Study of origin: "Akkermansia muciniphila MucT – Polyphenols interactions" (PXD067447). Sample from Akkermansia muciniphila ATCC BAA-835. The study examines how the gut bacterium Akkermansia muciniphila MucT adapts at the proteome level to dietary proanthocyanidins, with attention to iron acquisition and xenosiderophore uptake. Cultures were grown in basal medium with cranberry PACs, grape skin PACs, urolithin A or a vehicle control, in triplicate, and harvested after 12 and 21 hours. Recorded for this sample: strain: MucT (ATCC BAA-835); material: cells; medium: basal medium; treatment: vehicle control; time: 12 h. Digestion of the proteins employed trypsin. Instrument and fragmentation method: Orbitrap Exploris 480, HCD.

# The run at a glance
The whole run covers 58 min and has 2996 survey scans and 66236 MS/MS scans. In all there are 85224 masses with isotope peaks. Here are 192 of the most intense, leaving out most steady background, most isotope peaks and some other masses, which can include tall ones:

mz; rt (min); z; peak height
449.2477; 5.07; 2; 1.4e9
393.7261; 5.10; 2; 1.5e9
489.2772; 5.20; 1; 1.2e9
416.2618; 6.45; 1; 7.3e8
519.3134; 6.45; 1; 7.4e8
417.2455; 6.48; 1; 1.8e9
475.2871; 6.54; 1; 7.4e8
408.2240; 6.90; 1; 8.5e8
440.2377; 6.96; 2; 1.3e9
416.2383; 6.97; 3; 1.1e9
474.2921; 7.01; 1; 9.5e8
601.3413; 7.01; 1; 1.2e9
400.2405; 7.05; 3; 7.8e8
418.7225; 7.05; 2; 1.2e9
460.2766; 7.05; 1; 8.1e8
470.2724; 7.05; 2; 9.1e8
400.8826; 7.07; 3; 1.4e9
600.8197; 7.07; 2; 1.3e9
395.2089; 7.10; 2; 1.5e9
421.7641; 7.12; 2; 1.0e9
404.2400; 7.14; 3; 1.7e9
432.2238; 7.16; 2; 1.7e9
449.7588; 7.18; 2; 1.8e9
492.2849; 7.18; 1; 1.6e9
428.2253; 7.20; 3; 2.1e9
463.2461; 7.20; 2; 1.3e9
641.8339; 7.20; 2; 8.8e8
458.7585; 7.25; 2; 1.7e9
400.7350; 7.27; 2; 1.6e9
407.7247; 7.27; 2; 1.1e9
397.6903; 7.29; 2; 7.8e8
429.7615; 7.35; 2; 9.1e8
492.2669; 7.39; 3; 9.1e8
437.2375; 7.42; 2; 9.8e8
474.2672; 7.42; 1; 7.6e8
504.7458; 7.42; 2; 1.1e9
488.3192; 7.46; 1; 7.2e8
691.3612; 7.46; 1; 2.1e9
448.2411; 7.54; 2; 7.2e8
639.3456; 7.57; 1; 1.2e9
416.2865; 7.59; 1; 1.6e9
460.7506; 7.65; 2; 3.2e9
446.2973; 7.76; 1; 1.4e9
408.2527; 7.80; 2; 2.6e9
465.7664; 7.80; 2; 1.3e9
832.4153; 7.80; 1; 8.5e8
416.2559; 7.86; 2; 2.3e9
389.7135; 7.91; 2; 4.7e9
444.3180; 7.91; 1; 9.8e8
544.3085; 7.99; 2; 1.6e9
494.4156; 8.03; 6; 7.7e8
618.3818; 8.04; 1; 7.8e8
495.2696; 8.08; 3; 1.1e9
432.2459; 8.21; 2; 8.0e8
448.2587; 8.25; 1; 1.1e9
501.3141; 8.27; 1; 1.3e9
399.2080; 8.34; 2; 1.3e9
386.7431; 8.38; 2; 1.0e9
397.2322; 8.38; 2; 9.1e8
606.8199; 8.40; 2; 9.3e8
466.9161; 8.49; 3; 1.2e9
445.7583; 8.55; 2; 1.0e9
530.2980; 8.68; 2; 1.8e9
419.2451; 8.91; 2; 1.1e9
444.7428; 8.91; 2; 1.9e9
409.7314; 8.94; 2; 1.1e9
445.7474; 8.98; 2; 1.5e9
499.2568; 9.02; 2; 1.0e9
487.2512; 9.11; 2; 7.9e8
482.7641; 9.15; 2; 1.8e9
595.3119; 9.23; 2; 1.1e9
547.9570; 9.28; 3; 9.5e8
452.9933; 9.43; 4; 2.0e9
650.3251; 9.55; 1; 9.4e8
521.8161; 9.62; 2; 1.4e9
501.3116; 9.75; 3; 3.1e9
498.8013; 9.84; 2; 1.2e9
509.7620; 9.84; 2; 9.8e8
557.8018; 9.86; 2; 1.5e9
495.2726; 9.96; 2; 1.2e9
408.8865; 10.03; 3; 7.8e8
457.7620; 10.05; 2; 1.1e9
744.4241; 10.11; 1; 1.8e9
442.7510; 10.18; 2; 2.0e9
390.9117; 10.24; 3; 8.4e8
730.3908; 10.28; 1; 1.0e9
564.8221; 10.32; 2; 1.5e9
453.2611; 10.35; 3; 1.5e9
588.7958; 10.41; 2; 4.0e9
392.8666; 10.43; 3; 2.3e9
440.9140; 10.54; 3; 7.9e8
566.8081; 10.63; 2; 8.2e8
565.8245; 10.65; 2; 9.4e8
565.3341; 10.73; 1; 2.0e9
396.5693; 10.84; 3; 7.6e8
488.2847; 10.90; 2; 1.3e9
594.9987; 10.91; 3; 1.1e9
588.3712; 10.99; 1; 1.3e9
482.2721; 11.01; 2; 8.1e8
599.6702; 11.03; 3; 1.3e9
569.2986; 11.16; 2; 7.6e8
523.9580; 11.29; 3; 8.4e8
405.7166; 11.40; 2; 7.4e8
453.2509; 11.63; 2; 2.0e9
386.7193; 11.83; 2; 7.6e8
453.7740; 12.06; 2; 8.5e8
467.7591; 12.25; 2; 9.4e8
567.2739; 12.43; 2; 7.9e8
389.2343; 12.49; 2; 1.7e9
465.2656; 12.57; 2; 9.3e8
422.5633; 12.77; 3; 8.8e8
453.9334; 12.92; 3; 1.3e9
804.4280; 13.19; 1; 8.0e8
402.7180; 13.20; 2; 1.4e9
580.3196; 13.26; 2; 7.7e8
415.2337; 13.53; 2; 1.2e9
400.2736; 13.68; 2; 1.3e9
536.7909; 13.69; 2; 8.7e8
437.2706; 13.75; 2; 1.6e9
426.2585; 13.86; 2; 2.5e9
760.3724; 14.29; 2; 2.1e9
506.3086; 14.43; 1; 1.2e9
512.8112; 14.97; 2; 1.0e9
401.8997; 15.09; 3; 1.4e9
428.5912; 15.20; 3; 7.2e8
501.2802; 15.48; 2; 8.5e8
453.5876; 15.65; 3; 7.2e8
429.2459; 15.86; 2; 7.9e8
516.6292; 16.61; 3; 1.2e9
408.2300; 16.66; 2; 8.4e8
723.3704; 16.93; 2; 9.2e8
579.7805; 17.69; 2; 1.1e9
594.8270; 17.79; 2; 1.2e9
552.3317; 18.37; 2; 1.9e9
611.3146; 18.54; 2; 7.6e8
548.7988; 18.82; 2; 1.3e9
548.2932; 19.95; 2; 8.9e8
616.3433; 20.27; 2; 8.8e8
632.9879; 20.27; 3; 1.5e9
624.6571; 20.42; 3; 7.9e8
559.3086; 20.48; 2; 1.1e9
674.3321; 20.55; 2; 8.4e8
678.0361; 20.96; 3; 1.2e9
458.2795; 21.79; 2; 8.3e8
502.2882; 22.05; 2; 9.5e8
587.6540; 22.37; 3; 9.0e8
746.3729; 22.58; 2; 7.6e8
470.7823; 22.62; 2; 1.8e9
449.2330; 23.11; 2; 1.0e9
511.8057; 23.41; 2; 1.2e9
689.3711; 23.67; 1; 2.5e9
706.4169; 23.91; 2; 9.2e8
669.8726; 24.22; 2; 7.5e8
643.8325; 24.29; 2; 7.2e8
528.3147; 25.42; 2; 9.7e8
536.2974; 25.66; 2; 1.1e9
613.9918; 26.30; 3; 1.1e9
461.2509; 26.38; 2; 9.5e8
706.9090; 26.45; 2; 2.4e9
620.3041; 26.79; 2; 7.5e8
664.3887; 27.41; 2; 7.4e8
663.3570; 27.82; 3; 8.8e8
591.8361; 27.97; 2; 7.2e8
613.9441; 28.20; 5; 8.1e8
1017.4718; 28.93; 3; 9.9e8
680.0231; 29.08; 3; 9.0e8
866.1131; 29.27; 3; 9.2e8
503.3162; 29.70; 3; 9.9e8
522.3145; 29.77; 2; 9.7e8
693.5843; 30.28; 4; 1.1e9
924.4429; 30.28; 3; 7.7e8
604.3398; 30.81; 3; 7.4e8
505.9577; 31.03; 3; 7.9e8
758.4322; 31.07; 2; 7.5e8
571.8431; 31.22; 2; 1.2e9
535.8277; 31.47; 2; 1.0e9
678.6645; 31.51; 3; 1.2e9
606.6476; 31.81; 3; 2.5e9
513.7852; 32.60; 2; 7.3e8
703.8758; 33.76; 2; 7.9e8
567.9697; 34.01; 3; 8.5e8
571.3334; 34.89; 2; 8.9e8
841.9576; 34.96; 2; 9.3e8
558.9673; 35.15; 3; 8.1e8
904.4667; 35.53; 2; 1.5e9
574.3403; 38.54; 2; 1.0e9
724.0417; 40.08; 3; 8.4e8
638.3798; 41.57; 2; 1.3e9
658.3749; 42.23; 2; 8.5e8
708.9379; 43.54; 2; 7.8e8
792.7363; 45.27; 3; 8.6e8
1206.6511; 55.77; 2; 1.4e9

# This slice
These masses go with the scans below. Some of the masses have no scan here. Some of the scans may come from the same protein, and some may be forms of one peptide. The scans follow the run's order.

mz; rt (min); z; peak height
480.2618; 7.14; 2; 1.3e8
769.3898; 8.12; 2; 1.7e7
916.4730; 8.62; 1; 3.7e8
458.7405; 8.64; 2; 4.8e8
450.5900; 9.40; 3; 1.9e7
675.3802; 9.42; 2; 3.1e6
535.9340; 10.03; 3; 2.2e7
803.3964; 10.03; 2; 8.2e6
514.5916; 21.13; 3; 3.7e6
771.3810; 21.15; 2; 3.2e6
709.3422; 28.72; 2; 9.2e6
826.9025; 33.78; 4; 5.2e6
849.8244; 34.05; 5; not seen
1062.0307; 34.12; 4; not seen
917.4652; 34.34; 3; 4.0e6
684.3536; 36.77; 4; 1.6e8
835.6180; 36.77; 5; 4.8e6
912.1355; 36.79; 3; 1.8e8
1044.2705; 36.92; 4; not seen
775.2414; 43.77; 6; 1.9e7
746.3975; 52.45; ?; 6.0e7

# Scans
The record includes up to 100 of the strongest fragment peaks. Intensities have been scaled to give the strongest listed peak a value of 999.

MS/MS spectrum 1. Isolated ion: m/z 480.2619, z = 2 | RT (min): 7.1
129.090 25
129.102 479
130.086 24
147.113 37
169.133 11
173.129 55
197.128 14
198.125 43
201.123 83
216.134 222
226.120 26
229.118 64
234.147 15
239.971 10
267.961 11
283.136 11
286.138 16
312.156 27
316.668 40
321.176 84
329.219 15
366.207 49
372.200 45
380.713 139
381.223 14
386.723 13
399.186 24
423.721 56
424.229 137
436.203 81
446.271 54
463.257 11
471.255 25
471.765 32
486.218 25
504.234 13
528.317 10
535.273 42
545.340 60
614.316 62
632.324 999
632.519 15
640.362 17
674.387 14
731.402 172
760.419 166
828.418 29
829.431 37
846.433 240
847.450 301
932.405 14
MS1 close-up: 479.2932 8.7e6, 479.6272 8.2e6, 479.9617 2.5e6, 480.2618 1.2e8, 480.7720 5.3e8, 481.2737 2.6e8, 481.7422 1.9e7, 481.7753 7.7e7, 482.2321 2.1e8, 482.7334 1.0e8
Ions assigned: 147.11 y1, 446.27 y4, 545.34 y5, 674.39 y6, 731.40 y7, 366.21 y7 2+, 846.43 y8, 423.72 y8 2+, 229.12 b2, 286.14 b3, 129.10 y1-H2O, 130.09 y1-NH3, 528.32 y5-NH3, 828.42 y8-H2O, 201.12 a2, 471.26 prec-H2O 2+
Assignment: IDGEVGNKK
Estimated confidence: 0.99
From: Fructose-bisphosphate aldolase (Amuc_0721, B2UQ23)

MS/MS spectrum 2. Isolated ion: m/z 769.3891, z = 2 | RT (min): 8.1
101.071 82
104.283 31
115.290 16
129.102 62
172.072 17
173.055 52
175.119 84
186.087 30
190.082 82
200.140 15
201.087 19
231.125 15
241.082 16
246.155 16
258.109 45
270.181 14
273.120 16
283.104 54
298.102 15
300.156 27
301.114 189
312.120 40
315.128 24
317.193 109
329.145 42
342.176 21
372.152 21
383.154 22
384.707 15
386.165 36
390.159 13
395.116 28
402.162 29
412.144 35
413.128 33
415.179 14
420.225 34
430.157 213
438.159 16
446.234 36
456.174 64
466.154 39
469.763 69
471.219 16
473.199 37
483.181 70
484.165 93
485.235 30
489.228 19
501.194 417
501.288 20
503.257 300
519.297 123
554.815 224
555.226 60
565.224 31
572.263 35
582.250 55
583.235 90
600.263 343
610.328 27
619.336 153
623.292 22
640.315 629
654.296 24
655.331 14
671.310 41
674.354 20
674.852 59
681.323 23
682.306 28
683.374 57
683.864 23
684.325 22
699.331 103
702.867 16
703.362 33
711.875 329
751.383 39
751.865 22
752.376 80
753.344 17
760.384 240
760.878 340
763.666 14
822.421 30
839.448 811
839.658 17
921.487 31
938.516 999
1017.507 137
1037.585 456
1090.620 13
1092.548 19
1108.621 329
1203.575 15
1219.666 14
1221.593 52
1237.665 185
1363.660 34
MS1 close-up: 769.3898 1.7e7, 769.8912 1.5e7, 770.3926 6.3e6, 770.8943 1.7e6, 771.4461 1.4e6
Ions assigned: 175.12 y1, 246.16 y2, 317.19 y3, 446.23 y4, 503.26 y5, 640.32 y6, 384.71 y7 2+, 839.45 y8, 420.23 y8 2+, 938.52 y9, 469.76 y9 2+, 1037.59 y10, 519.30 y10 2+, 1108.62 y11, 554.82 y11 2+, 1237.67 y12, 619.34 y12 2+, 711.88 y14 2+, 173.06 b2, 301.11 b3, 430.16 b4, 501.19 b5, 600.26 b6, 699.33 b7, 1092.55 b11, 1221.59 b12, 1363.66 b14, 623.29 y6-NH3, 751.38 y7-NH3, 822.42 y8-NH3, 921.49 y9-NH3, 1090.62 y11-H2O, 610.33 y12-H2O 2+, 674.35 y13-H2O 2+, 674.85 y13-NH3 2+, 702.87 y14-H2O 2+, 703.36 y14-NH3 2+, 283.10 b3-H2O, 412.14 b4-H2O, 413.13 b4-NH3, 483.18 b5-H2O, 484.17 b5-NH3, 582.25 b6-H2O, 583.24 b6-NH3, 681.32 b7-H2O, 682.31 b7-NH3, 753.34 b8-NH3, 1017.51 b10-H2O, 1203.58 b12-H2O, 273.12 a3, 402.16 a4, 473.20 a5, 760.38 prec-H2O 2+, 760.88 prec-NH3 2+, 186.09 internal-GQ, 200.14 internal-AK, 201.09 internal-EA, 258.11 internal-QE, 270.18 internal-AVV, 300.16 internal-EAV, 315.13 internal-GQE, 329.15 internal-QEA, 386.17 internal-GQEA, 101.07 imm(Q)
Assignment: DGQEAVVAKHGEAAR
Estimated confidence: 0.99
From: Fructose-bisphosphate aldolase (Amuc_0721, B2UQ23)

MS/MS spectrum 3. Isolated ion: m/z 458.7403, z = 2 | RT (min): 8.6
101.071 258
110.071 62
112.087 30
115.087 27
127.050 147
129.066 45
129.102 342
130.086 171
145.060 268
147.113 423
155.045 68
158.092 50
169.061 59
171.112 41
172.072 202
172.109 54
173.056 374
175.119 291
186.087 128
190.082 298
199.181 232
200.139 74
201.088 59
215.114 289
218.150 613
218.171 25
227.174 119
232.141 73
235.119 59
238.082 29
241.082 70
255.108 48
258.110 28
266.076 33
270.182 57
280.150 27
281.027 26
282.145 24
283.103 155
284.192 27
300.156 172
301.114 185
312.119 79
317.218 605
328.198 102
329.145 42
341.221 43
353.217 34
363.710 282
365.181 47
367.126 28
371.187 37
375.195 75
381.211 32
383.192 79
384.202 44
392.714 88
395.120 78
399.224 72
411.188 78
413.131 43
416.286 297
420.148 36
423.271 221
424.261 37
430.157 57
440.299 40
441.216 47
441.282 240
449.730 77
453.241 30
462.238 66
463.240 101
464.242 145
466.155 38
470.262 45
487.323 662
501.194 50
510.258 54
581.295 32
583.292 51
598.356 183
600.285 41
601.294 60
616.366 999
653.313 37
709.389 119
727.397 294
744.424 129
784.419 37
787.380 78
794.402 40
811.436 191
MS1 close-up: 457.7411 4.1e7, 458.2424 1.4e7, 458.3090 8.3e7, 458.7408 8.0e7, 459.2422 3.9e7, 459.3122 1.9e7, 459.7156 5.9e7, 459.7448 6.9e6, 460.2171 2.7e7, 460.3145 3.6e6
Compared with scan 2, the neutral mass is about 621.30 Da lighter. The peaks in common include scan 2's b2, b3, b4 and b5. Shifted by that mass: that scan's y8 to 218.15 (y2 here), y9 to 317.22 (y3 here), y10 to 416.29 (y4 here), y11 to 487.32 (y5 here), y12 to 616.37 (y6 here).
Ions assigned: 147.11 y1, 218.15 y2, 317.22 y3, 416.29 y4, 487.32 y5, 616.37 y6, 744.42 y7, 173.06 b2, 301.11 b3, 430.16 b4, 501.19 b5, 129.10 y1-H2O, 130.09 y1-NH3, 200.14 y2-H2O, 598.36 y6-H2O, 727.40 y7-NH3, 363.71 y7-H2O 2+, 784.42 y8-NH3, 392.71 y8-NH3 2+, 155.05 b2-H2O, 283.10 b3-H2O, 413.13 b4-NH3, 145.06 a2, 449.73 prec-H2O 2+, 158.09 internal-GQ-CO, 171.11 internal-AV, 186.09 internal-GQ, 201.09 internal-EA, 258.11 internal-QE, 270.18 internal-AVV, 282.15 internal-EAV-H2O, 300.16 internal-EAV, 329.15 internal-QEA, 341.22 internal-AVVA, 399.22 internal-EAVV, 101.07 imm(Q)
Assignment: DGQEAVVAK
Estimated confidence: 0.99
From: Fructose-bisphosphate aldolase (Amuc_0721, B2UQ23)

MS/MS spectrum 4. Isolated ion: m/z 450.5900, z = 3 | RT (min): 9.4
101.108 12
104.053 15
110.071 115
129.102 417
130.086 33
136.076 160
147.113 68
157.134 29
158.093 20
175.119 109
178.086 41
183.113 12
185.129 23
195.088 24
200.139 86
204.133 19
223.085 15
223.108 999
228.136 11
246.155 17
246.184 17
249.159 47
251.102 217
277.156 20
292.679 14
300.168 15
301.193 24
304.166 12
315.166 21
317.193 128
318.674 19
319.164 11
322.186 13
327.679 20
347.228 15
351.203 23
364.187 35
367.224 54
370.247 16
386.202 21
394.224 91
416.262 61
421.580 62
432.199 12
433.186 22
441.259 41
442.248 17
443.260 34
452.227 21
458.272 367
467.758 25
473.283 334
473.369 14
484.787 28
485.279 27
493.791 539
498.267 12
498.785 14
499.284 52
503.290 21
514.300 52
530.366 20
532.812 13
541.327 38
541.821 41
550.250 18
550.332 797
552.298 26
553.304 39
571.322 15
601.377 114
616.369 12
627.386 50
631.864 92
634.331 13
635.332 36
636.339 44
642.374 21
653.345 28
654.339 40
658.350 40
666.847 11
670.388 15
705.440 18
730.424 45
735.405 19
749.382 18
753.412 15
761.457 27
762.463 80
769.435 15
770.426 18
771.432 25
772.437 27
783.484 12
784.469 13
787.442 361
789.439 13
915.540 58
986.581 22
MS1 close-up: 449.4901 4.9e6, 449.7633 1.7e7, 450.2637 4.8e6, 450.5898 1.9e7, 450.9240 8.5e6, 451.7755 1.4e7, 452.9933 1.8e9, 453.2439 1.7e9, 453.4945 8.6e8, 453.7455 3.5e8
Ions assigned: 175.12 y1, 246.16 y2, 317.19 y3, 416.26 y4, 473.28 y5, 601.38 y6, 301.19 y6 2+, 730.42 y7, 787.44 y8, 394.22 y8 2+, 915.54 y9, 458.27 y9 2+, 986.58 y10, 493.79 y10 2+, 550.33 y11 2+, 367.22 y11 3+, 631.86 y12 2+, 421.58 y12 3+, 251.10 b2, 364.19 b3, 749.38 b7, 158.09 y1-NH3, 300.17 y3-NH3, 292.68 y6-NH3 2+, 769.44 y8-H2O, 484.79 y10-H2O 2+, 485.28 y10-NH3 2+, 541.33 y11-H2O 2+, 541.82 y11-NH3 2+, 223.11 a2, 157.13 internal-LA-CO, 185.13 internal-LA, 200.14 internal-AK, 228.14 internal-GVA, 249.16 internal-YL-CO, 277.16 internal-YL, 315.17 internal-KGE, 370.25 internal-LAKG, 386.20 internal-AKGE, 443.26 internal-KGEK, 101.11 imm(K), 136.08 imm(Y)
Assignment: SYLAKGEKGVAAR
Estimated confidence: 0.99
From: Fructose-bisphosphate aldolase (Amuc_0721, B2UQ23)

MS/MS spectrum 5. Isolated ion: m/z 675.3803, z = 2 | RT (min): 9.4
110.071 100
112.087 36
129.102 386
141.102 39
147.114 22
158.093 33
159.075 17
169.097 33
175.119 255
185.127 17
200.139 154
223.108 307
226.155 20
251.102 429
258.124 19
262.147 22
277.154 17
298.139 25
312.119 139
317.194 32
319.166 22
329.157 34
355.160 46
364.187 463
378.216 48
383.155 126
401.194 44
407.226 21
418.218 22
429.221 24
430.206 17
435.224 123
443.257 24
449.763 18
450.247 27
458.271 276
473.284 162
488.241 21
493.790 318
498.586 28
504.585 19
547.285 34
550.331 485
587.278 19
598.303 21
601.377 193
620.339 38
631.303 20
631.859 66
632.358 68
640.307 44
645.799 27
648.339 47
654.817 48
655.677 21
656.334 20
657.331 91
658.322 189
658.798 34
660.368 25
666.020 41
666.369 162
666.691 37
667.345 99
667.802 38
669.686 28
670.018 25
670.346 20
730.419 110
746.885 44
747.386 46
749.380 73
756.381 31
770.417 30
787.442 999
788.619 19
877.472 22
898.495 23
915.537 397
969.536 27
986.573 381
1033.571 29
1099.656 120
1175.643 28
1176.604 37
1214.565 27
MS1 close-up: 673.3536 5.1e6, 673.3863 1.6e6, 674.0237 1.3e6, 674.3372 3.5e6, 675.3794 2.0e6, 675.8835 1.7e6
Same neutral mass as scan 4, in a different charge state and at about the same time. The peaks in common include that scan's y7, y8, y9, y9 2+, y10, y10 2+, y11 2+ and y12 2+.
Ions assigned: 175.12 y1, 317.19 y3, 473.28 y5, 601.38 y6, 730.42 y7, 787.44 y8, 915.54 y9, 458.27 y9 2+, 986.57 y10, 493.79 y10 2+, 1099.66 y11, 550.33 y11 2+, 631.86 y12 2+, 251.10 b2, 364.19 b3, 435.22 b4, 620.34 b6, 749.38 b7, 877.47 b8, 1033.57 b10, 1175.64 b12, 158.09 y1-NH3, 770.42 y8-NH3, 449.76 y9-NH3 2+, 223.11 a2, 407.23 a4, 666.37 prec-H2O 2+, 185.13 internal-LA, 200.14 internal-AK, 277.15 internal-YL, 443.26 internal-KGEK, 112.09 imm(R-NH3), 632.36 y12 2+ 13C
Assignment: SYLAKGEKGVAAR
Estimated confidence: 0.99
From: Fructose-bisphosphate aldolase (Amuc_0721, B2UQ23)

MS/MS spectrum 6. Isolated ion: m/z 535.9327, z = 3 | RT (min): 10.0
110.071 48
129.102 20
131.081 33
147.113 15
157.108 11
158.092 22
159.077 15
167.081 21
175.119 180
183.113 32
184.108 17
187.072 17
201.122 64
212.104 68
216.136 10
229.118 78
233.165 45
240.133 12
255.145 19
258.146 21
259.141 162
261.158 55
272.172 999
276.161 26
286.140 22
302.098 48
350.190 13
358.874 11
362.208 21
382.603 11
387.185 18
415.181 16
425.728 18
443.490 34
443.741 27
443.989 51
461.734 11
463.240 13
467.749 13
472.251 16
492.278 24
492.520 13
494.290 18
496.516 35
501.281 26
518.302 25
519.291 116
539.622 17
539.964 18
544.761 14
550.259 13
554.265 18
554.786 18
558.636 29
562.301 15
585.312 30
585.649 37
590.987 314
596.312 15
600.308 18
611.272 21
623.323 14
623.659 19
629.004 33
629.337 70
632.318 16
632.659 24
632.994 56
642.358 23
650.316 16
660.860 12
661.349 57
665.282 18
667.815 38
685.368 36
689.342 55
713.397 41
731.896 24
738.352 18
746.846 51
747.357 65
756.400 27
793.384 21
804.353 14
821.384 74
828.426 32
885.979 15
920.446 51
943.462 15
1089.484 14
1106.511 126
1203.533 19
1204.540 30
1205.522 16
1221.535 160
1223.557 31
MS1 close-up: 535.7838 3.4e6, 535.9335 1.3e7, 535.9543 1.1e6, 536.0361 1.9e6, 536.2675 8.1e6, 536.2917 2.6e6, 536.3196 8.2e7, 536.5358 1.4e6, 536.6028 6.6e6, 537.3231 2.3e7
Compared with scan 1, this peptide measures about 646.27 Da heavier. Recurring here: that scan's b2 and b3. Moved by the same mass, divided by the ion's charge: scan 1's y1 to 793.38 (y6 here), y7 2+ to 689.34 (y12 2+ here).
Ions assigned: 175.12 y1, 272.17 y2, 550.26 y4, 665.28 y5, 793.38 y6, 596.31 y10 2+, 689.34 y12 2+, 229.12 b2, 286.14 b3, 415.18 b4, 667.82 b12 2+, 157.11 y1-H2O, 158.09 y1-NH3, 255.15 y2-NH3, 201.12 a2, 258.15 a3, 387.19 a4, 302.10 internal-DGE
Assignment: IDGEVGNKKDYDPR
Estimated confidence: 0.99
From: Fructose-bisphosphate aldolase (Amuc_0721, B2UQ23)

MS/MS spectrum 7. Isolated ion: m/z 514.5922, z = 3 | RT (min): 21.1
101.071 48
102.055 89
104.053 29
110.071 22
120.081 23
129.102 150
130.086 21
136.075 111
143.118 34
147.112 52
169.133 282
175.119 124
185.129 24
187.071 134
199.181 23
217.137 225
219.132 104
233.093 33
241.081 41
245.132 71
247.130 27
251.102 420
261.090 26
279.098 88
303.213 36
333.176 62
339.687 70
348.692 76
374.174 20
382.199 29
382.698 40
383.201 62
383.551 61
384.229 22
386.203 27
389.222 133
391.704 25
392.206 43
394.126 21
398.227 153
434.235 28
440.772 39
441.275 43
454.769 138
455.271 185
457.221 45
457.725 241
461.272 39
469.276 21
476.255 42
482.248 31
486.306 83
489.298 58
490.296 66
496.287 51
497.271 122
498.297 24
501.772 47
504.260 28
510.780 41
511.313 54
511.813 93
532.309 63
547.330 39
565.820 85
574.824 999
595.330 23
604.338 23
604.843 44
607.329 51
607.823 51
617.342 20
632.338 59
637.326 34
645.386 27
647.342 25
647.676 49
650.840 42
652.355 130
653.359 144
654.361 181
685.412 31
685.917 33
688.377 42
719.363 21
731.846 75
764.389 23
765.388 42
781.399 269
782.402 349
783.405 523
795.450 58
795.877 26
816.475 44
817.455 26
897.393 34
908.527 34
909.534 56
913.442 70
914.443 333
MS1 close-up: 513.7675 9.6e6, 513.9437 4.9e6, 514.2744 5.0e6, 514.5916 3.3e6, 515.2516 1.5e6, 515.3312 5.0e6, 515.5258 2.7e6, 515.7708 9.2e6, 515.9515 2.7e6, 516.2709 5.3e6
Ions assigned: 147.11 y1, 333.18 y3, 461.27 y4, 532.31 y5, 574.82 y10 2+, 383.55 y10 3+, 632.34 y11 2+, 279.10 b2, 394.13 b3, 129.10 y1-H2O, 130.09 y1-NH3, 565.82 y10-H2O 2+, 261.09 b2-H2O, 251.10 a2, 386.20 internal-AKGE, 504.26 internal-PRSY, 617.34 internal-PRSYL, 688.38 internal-PRSYLA, 102.06 imm(E), 136.08 imm(Y)
Assignment: DYDPRSYLAKGEK
Estimated confidence: 0.99
From: Fructose-bisphosphate aldolase (Amuc_0721, B2UQ23)
Likely co-fragmented peptide: RTSHITVILADQEG, 3+, precursor 513.94. Ions: 482.25 b4, 595.33 b5, 795.45 b7, 908.53 b8

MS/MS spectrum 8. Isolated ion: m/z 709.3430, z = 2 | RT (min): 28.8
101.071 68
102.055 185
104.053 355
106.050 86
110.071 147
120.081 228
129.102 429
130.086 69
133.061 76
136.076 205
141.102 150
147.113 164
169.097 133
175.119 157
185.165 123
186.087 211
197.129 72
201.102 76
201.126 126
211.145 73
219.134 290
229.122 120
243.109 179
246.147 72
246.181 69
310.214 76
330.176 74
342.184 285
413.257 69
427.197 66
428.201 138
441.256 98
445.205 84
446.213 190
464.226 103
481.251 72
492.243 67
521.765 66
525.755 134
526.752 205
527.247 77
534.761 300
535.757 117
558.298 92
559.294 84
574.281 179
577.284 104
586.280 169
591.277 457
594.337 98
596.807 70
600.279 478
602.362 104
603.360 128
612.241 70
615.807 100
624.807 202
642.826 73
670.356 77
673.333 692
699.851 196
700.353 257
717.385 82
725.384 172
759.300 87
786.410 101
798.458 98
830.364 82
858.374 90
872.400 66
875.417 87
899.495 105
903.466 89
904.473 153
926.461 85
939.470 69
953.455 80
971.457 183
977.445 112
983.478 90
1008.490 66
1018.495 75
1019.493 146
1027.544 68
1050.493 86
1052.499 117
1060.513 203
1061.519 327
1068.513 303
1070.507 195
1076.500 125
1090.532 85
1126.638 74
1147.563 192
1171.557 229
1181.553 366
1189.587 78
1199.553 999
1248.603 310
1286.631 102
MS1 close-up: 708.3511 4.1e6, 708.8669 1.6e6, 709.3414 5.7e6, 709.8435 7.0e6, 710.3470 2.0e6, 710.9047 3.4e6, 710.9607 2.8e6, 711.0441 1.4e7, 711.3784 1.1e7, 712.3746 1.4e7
Ions assigned: 106.05 y1, 219.13 y2, 830.36 y9, 977.45 y10, 1076.50 y11, 1189.59 y12, 1286.63 y13, 342.18 b3, 441.26 b4, 725.38 b6, 926.46 b9, 983.48 b10, 492.24 b10 2+, 1070.51 b11, 535.76 b11 2+, 1199.55 b12, 600.28 b12 2+, 201.13 y2-H2O, 1052.50 b11-H2O, 526.75 b11-H2O 2+, 1181.55 b12-H2O, 591.28 b12-H2O 2+, 201.10 a2, 413.26 a4, 1171.56 a12, 310.21 internal-PLV, 594.34 internal-PLVFH, 102.06 imm(E), 104.05 imm(M), 110.07 imm(H), 120.08 imm(F)
Assignment: MPLVFHGGSGSELS
Estimated confidence: 0.99
From: Fructose-bisphosphate aldolase (Amuc_0721, B2UQ23)

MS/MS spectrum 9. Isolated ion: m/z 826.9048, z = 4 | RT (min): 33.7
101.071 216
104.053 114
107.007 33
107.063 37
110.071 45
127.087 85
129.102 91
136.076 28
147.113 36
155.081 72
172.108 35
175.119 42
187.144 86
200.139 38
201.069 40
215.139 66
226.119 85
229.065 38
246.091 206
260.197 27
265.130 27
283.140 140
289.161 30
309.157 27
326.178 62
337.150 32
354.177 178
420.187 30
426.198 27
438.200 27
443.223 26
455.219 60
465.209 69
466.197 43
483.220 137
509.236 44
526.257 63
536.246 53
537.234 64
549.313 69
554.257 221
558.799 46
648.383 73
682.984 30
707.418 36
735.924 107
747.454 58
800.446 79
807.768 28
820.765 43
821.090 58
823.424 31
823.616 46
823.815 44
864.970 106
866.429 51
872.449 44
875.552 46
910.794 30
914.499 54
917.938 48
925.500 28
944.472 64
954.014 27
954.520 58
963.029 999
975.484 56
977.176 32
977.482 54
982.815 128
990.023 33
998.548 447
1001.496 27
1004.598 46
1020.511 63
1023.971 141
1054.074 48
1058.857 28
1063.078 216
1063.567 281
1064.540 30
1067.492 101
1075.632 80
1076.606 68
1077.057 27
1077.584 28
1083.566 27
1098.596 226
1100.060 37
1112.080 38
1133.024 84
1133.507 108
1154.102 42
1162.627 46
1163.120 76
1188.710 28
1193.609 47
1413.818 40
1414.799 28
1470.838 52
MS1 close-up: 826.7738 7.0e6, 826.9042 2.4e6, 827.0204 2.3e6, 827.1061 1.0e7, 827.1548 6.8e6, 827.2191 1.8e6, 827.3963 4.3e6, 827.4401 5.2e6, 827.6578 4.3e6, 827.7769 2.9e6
Ions assigned: 147.11 y1, 260.20 y2, 1083.57 y9, 1112.08 y19 2+, 1193.61 y20 2+, 872.45 y22 3+, 910.79 y23 3+, 944.47 y24 3+, 982.82 y25 3+, 1020.51 y26 3+, 246.09 b2, 977.48 b17 2+, 129.10 y1-H2O, 229.07 b2-NH3, 101.07 imm(Q), 104.05 imm(M), 110.07 imm(H), 136.08 imm(Y)
Assignment: MNIDTDTQYAFTRPIVSHMC(pam)EHINGVLK
Estimated confidence: 0.35
Alternative assignments: other - 0.65
From: Fructose-bisphosphate aldolase (Amuc_0721, B2UQ23), if the peptide is right

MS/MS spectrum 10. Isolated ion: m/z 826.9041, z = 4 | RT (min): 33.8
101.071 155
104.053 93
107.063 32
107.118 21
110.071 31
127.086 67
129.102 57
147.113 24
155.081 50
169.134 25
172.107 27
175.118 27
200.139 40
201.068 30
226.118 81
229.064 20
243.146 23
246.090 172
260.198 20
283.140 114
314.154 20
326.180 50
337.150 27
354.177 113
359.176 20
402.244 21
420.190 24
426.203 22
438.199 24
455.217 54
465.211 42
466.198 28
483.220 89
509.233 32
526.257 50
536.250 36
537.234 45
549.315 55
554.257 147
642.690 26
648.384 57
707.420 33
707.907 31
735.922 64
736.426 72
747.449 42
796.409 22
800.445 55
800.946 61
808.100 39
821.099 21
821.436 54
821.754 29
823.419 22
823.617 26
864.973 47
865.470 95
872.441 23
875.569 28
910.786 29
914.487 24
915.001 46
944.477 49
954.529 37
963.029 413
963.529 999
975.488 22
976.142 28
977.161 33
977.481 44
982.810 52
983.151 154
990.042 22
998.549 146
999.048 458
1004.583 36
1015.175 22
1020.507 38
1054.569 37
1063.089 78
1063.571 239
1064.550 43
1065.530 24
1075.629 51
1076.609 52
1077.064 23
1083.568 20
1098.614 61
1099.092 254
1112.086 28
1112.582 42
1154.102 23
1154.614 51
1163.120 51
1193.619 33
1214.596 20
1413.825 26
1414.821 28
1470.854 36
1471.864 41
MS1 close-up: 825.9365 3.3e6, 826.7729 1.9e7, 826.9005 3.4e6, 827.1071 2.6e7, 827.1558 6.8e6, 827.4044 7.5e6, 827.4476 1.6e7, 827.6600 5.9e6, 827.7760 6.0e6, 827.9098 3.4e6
Ions assigned: 147.11 y1, 260.20 y2, 1083.57 y9, 1214.60 y10, 1112.09 y19 2+, 1193.62 y20 2+, 872.44 y22 3+, 910.79 y23 3+, 944.48 y24 3+, 982.81 y25 3+, 1020.51 y26 3+, 246.09 b2, 359.18 b3, 977.48 b17 2+, 129.10 y1-H2O, 1065.53 y9-H2O, 229.06 b2-NH3, 101.07 imm(Q), 104.05 imm(M), 110.07 imm(H), 983.15 y25 3+ 13C, 1112.58 y19 2+ 13C
Assignment: MNIDTDTQYAFTRPIVSHMC(pam)EHINGVLK
Estimated confidence: 0.35
Alternative assignments: other - 0.65
From: Fructose-bisphosphate aldolase (Amuc_0721, B2UQ23), if the peptide is right

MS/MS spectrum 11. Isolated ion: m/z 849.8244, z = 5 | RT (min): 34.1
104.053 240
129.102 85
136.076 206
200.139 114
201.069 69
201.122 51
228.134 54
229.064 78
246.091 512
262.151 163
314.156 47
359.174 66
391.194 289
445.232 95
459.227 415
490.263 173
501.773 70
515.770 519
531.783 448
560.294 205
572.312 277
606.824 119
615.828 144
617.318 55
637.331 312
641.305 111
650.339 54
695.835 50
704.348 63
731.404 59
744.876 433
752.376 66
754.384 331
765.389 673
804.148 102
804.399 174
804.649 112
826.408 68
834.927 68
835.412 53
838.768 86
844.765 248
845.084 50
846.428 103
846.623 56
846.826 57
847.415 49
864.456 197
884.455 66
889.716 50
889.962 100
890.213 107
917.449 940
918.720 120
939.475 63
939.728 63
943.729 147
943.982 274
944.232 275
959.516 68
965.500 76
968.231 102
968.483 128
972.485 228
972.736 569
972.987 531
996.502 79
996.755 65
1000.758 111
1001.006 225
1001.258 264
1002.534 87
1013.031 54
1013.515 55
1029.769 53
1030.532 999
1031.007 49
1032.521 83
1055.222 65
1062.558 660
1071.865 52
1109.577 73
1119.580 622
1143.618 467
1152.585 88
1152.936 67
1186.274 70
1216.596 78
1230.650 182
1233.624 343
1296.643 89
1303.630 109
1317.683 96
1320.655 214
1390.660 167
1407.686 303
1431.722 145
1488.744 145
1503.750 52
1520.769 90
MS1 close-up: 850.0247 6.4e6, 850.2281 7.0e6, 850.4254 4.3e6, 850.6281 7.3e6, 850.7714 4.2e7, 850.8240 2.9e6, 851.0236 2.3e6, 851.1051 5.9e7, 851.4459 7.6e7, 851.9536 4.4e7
Ions assigned: 731.40 y7, 846.43 y8, 959.52 y9, 864.46 y23 3+, 1055.22 y28 3+, 1109.58 y29 3+, 246.09 b2, 359.17 b3, 129.10 y1-H2O, 229.06 b2-NH3, 104.05 imm(M), 136.08 imm(Y)
Assignment: MNIDTDTQYAFTRPIVSHMC(pam)EHINGVLKIDGEVGNKK
Estimated confidence: 0.25
Alternative assignments: other - 0.75
From: Fructose-bisphosphate aldolase (Amuc_0721, B2UQ23), if the peptide is right

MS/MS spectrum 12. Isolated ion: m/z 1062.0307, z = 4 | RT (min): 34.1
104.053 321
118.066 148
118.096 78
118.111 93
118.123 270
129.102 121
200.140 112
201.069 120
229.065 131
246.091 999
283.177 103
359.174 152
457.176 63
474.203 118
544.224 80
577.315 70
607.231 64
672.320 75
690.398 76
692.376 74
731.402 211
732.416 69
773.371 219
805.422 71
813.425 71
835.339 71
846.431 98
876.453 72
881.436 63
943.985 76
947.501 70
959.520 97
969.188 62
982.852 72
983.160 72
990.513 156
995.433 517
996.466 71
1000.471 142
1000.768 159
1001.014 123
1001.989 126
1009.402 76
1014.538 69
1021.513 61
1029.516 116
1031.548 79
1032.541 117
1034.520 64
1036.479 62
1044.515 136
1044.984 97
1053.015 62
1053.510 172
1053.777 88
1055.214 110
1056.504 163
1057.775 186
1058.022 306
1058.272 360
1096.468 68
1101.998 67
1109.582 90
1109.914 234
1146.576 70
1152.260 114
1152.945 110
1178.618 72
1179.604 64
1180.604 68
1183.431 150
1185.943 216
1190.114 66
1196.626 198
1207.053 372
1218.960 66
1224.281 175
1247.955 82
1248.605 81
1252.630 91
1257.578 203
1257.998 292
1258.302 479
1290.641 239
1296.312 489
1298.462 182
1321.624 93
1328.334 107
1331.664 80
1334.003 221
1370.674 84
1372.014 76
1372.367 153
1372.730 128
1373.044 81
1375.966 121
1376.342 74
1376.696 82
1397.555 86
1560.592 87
Ions assigned: 731.40 y7, 846.43 y8, 959.52 y9, 1146.58 y20 2+, 1190.11 y21 2+, 1031.55 y27 3+, 1055.21 y28 3+, 1109.58 y29 3+, 1152.26 y30 3+, 1185.94 y31 3+, 1224.28 y32 3+, 1296.31 y34 3+, 1334.00 y35 3+, 1372.01 y36 3+, 246.09 b2, 359.17 b3, 474.20 b4, 1053.51 b27 3+, 129.10 y1-H2O, 229.07 b2-NH3, 457.18 b4-NH3, 1057.78 prec-NH3 4+, 104.05 imm(M), 1058.02 prec-NH3 4+ 13C, 1058.27 prec-NH3 4+ 13C2, 1109.91 y29 3+ 13C
Assignment: MNIDTDTQYAFTRPIVSHMC(pam)EHINGVLKIDGEVGNKK
Estimated confidence: 0.30
Alternative assignments: other - 0.70
From: Fructose-bisphosphate aldolase (Amuc_0721, B2UQ23), if the peptide is right

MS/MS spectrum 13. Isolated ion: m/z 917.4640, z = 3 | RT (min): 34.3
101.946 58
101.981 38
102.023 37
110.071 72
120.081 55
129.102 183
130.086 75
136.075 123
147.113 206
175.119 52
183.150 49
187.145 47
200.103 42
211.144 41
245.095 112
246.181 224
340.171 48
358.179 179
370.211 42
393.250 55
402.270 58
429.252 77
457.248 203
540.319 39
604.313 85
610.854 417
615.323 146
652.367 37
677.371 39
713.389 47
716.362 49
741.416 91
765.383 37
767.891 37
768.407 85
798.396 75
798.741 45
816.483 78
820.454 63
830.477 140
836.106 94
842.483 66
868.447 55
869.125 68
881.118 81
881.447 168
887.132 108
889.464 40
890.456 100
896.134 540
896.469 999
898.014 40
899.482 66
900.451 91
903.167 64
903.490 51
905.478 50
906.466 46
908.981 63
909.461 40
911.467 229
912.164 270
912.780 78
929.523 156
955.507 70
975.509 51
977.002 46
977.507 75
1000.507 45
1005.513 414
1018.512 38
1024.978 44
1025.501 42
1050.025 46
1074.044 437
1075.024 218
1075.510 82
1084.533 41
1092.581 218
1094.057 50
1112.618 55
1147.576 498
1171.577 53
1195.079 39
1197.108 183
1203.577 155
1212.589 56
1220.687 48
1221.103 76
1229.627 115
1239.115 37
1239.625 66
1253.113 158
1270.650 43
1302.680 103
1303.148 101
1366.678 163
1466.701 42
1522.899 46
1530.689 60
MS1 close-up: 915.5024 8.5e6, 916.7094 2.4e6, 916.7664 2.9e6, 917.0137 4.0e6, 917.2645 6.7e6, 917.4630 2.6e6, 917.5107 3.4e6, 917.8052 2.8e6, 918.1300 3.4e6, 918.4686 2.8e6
Ions assigned: 147.11 y1, 246.18 y2, 402.27 y4, 652.37 y6, 1220.69 y11, 610.85 y11 2+, 977.00 y19 2+, 1005.51 y20 2+, 1074.04 y21 2+, 1147.58 y22 2+, 1197.11 y23 2+, 836.11 y24 3+, 245.10 b2, 358.18 b3, 457.25 b4, 604.31 b5, 798.40 b7, 1530.69 b15, 900.45 b17 2+, 1050.03 b20 2+, 1203.58 b23 2+, 1253.11 b24 2+, 129.10 y1-H2O, 130.09 y1-NH3, 896.47 y17-NH3 2+, 340.17 b3-H2O, 393.25 b4-CH4SO, 540.32 b5-CH4SO, 1466.70 b15-CH4SO, 1084.53 b21-H2O 2+, 429.25 a4, 896.13 prec-CH4SO 3+, 911.47 prec-H2O 3+, 183.15 internal-PL-CO, 211.14 internal-PL, 110.07 imm(H), 120.08 imm(F), 136.08 imm(Y), 977.51 y19 2+ 13C
Assignment: M(ox)PLVFHGGSGSELSDIREAVSYGVVK
Estimated confidence: 0.99
From: Fructose-bisphosphate aldolase (Amuc_0721, B2UQ23)

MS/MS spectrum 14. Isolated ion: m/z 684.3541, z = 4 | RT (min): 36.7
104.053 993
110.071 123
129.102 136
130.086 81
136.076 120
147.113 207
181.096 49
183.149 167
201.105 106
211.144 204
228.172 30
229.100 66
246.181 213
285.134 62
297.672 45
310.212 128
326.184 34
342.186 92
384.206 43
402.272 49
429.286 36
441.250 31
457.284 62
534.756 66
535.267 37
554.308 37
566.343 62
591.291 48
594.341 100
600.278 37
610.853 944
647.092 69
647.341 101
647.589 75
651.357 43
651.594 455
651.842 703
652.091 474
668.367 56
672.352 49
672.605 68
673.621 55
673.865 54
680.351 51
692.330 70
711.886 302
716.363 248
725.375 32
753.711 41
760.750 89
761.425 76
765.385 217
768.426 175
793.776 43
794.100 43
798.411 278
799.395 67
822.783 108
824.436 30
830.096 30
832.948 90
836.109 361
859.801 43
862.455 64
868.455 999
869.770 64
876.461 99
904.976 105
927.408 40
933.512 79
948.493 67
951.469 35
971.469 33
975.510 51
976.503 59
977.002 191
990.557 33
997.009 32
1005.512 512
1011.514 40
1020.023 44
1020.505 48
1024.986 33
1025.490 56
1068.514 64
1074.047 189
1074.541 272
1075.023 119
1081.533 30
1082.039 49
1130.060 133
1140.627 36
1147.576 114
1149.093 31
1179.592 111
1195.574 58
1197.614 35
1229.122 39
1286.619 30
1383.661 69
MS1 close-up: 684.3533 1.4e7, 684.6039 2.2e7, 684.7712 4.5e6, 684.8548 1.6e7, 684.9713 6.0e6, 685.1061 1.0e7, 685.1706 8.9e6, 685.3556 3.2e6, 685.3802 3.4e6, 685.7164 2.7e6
Relative to scan 13, the neutral mass is about 15.98 Da lighter. The peaks in common include scan 13's y2, y4, y11 2+, y19 2+, y20 2+, y21 2+, y22 2+ and y24 3+. Moved by the same mass, divided by the ion's charge: scan 13's b3 to 342.19, b23 2+ to 1195.57.
Ions assigned: 147.11 y1, 246.18 y2, 402.27 y4, 554.31 y10 2+, 610.85 y11 2+, 668.37 y12 2+, 711.89 y13 2+, 768.43 y14 2+, 832.95 y15 2+, 876.46 y16 2+, 904.98 y17 2+, 948.49 y18 2+, 977.00 y19 2+, 1005.51 y20 2+, 1074.05 y21 2+, 716.36 y21 3+, 1147.58 y22 2+, 765.39 y22 3+, 798.41 y23 3+, 836.11 y24 3+, 868.46 y25 3+, 651.59 y25 4+, 229.10 b2, 342.19 b3, 441.25 b4, 725.38 b6, 600.28 b12 2+, 1195.57 b23 2+, 129.10 y1-H2O, 130.09 y1-NH3, 228.17 y2-H2O, 933.51 y9-H2O, 824.44 y15-NH3 2+, 997.01 y20-NH3 2+, 201.11 a2, 183.15 internal-PL-CO, 211.14 internal-PL, 285.13 internal-FH, 310.21 internal-PLV, 384.21 internal-VFH, 457.28 internal-PLVF, 594.34 internal-PLVFH, 104.05 imm(M), 110.07 imm(H), 136.08 imm(Y), 651.84 y25 4+ 13C, 652.09 y25 4+ 13C2, 1074.54 y21 2+ 13C
Assignment: MPLVFHGGSGSELSDIREAVSYGVVK
Estimated confidence: 0.99
From: Fructose-bisphosphate aldolase (Amuc_0721, B2UQ23)

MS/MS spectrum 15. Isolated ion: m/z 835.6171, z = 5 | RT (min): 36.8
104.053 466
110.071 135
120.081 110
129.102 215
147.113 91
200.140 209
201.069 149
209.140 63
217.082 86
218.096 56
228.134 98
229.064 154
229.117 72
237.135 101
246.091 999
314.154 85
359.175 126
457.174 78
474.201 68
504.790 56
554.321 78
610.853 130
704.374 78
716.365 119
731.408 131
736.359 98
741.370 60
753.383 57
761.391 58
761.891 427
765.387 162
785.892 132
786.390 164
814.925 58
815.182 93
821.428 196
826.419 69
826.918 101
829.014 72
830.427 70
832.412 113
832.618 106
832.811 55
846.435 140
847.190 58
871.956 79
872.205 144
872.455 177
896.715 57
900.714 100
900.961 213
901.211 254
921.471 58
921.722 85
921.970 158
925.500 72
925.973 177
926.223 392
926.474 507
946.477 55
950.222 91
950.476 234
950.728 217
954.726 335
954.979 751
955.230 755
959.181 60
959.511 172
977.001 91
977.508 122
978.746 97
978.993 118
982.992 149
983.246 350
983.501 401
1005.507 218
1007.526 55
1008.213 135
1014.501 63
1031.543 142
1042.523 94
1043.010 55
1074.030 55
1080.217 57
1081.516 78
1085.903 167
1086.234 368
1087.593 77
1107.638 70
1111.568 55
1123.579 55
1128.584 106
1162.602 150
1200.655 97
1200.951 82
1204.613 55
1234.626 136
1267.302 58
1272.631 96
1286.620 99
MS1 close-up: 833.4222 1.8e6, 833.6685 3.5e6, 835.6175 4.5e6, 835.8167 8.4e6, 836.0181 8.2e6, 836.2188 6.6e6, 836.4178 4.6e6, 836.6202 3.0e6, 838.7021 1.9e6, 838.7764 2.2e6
Relative to scan 1, this peptide measures about 3214.54 Da heavier. Recurring here: scan 1's y1, y7 and y8.
Ions assigned: 147.11 y1, 731.41 y7, 846.44 y8, 959.51 y9, 1087.59 y10, 925.50 y17 2+, 977.00 y18 2+, 1042.52 y19 2+, 1031.54 y28 3+, 1085.90 y29 3+, 1128.58 y30 3+, 1272.63 y34 3+, 246.09 b2, 359.18 b3, 474.20 b4, 129.10 y1-H2O, 229.06 b2-NH3, 457.17 b4-NH3, 218.10 a2, 104.05 imm(M), 110.07 imm(H), 120.08 imm(F), 977.51 y18 2+ 13C, 1086.23 y29 3+ 13C
Assignment: MNIDTDTQYAFTRPIVSHMCEHINGVLKIDGEVGNKK
Estimated confidence: 0.90
From: Fructose-bisphosphate aldolase (Amuc_0721, B2UQ23)

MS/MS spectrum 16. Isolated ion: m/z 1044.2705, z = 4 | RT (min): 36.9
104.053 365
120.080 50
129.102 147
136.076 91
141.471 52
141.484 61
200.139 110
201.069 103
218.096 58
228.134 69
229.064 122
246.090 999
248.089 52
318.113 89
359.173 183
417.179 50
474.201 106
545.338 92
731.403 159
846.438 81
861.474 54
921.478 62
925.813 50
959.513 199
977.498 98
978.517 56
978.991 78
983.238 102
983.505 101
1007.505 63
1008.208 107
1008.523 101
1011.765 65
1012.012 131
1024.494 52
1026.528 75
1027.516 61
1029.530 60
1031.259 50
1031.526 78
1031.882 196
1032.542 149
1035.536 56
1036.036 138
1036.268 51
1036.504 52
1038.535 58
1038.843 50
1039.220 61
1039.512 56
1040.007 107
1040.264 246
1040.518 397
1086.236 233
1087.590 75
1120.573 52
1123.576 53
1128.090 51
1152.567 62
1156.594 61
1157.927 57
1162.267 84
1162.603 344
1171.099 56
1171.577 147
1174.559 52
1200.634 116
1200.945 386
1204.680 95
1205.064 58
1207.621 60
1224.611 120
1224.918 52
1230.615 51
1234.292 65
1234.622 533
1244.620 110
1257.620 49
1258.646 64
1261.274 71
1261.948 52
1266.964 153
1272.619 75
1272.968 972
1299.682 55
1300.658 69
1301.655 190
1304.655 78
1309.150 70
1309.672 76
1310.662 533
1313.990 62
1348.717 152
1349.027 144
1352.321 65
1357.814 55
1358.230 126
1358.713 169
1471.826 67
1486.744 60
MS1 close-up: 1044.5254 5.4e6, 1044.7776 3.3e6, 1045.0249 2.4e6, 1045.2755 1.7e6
Same neutral mass as scan 15, at another charge and at about the same time. Shared peaks include scan 15's b3, b4, y7, y8, y9, y10, y28 3+ and y34 3+.
Ions assigned: 545.34 y5, 731.40 y7, 846.44 y8, 959.51 y9, 1087.59 y10, 1031.53 y28 3+, 1162.27 y31 3+, 1234.29 y33 3+, 1272.62 y34 3+, 246.09 b2, 359.17 b3, 474.20 b4, 129.10 y1-H2O, 1300.66 y24-NH3 2+, 229.06 b2-NH3, 218.10 a2, 1040.01 prec-NH3 4+, 104.05 imm(M), 120.08 imm(F), 136.08 imm(Y), 1040.26 prec-NH3 4+ 13C, 1040.52 prec-NH3 4+ 13C2
Assignment: MNIDTDTQYAFTRPIVSHMCEHINGVLKIDGEVGNKK
Estimated confidence: 0.90
From: Fructose-bisphosphate aldolase (Amuc_0721, B2UQ23)

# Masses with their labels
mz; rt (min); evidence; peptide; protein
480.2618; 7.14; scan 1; IDGEVGNKK; Fructose-bisphosphate aldolase (B2UQ23)
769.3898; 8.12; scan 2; DGQEAVVAKHGEAAR; Fructose-bisphosphate aldolase (B2UQ23)
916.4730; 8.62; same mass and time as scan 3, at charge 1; DGQEAVVAK; Fructose-bisphosphate aldolase (B2UQ23)
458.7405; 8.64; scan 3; DGQEAVVAK; Fructose-bisphosphate aldolase (B2UQ23)
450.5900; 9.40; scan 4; SYLAKGEKGVAAR; Fructose-bisphosphate aldolase (B2UQ23)
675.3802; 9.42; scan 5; SYLAKGEKGVAAR; Fructose-bisphosphate aldolase (B2UQ23)
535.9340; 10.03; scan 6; IDGEVGNKKDYDPR; Fructose-bisphosphate aldolase (B2UQ23)
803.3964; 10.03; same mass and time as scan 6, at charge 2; IDGEVGNKKDYDPR; Fructose-bisphosphate aldolase (B2UQ23)
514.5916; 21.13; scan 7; DYDPRSYLAKGEK; Fructose-bisphosphate aldolase (B2UQ23)
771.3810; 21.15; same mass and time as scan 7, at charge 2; DYDPRSYLAKGEK; Fructose-bisphosphate aldolase (B2UQ23)
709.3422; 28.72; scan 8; MPLVFHGGSGSELS; Fructose-bisphosphate aldolase (B2UQ23)
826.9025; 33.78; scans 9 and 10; MNIDTDTQYAFTRPIVSHMC(pam)EHINGVLK (only a guess); Fructose-bisphosphate aldolase (B2UQ23), if the peptide is right
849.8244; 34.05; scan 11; MNIDTDTQYAFTRPIVSHMC(pam)EHINGVLKIDGEVGNKK (only a guess); Fructose-bisphosphate aldolase (B2UQ23), if the peptide is right
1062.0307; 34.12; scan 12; MNIDTDTQYAFTRPIVSHMC(pam)EHINGVLKIDGEVGNKK (only a guess); Fructose-bisphosphate aldolase (B2UQ23), if the peptide is right
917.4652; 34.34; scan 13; M(ox)PLVFHGGSGSELSDIREAVSYGVVK; Fructose-bisphosphate aldolase (B2UQ23)
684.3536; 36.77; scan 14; MPLVFHGGSGSELSDIREAVSYGVVK; Fructose-bisphosphate aldolase (B2UQ23)
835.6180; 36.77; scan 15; MNIDTDTQYAFTRPIVSHMCEHINGVLKIDGEVGNKK; Fructose-bisphosphate aldolase (B2UQ23)
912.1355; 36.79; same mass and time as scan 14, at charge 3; MPLVFHGGSGSELSDIREAVSYGVVK; Fructose-bisphosphate aldolase (B2UQ23)
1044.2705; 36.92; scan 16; MNIDTDTQYAFTRPIVSHMCEHINGVLKIDGEVGNKK; Fructose-bisphosphate aldolase (B2UQ23)
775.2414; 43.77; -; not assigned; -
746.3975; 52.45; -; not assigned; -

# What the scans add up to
- Scans 1, 2, 3, 4, 5, 6, 7, 8, 13, 14, 15 and 16: 9 peptides of Fructose-bisphosphate aldolase (Amuc_0721, B2UQ23). These scans cover residues 229-324 of its 343 residues. Scans 9, 10, 11 and 12 may belong here too.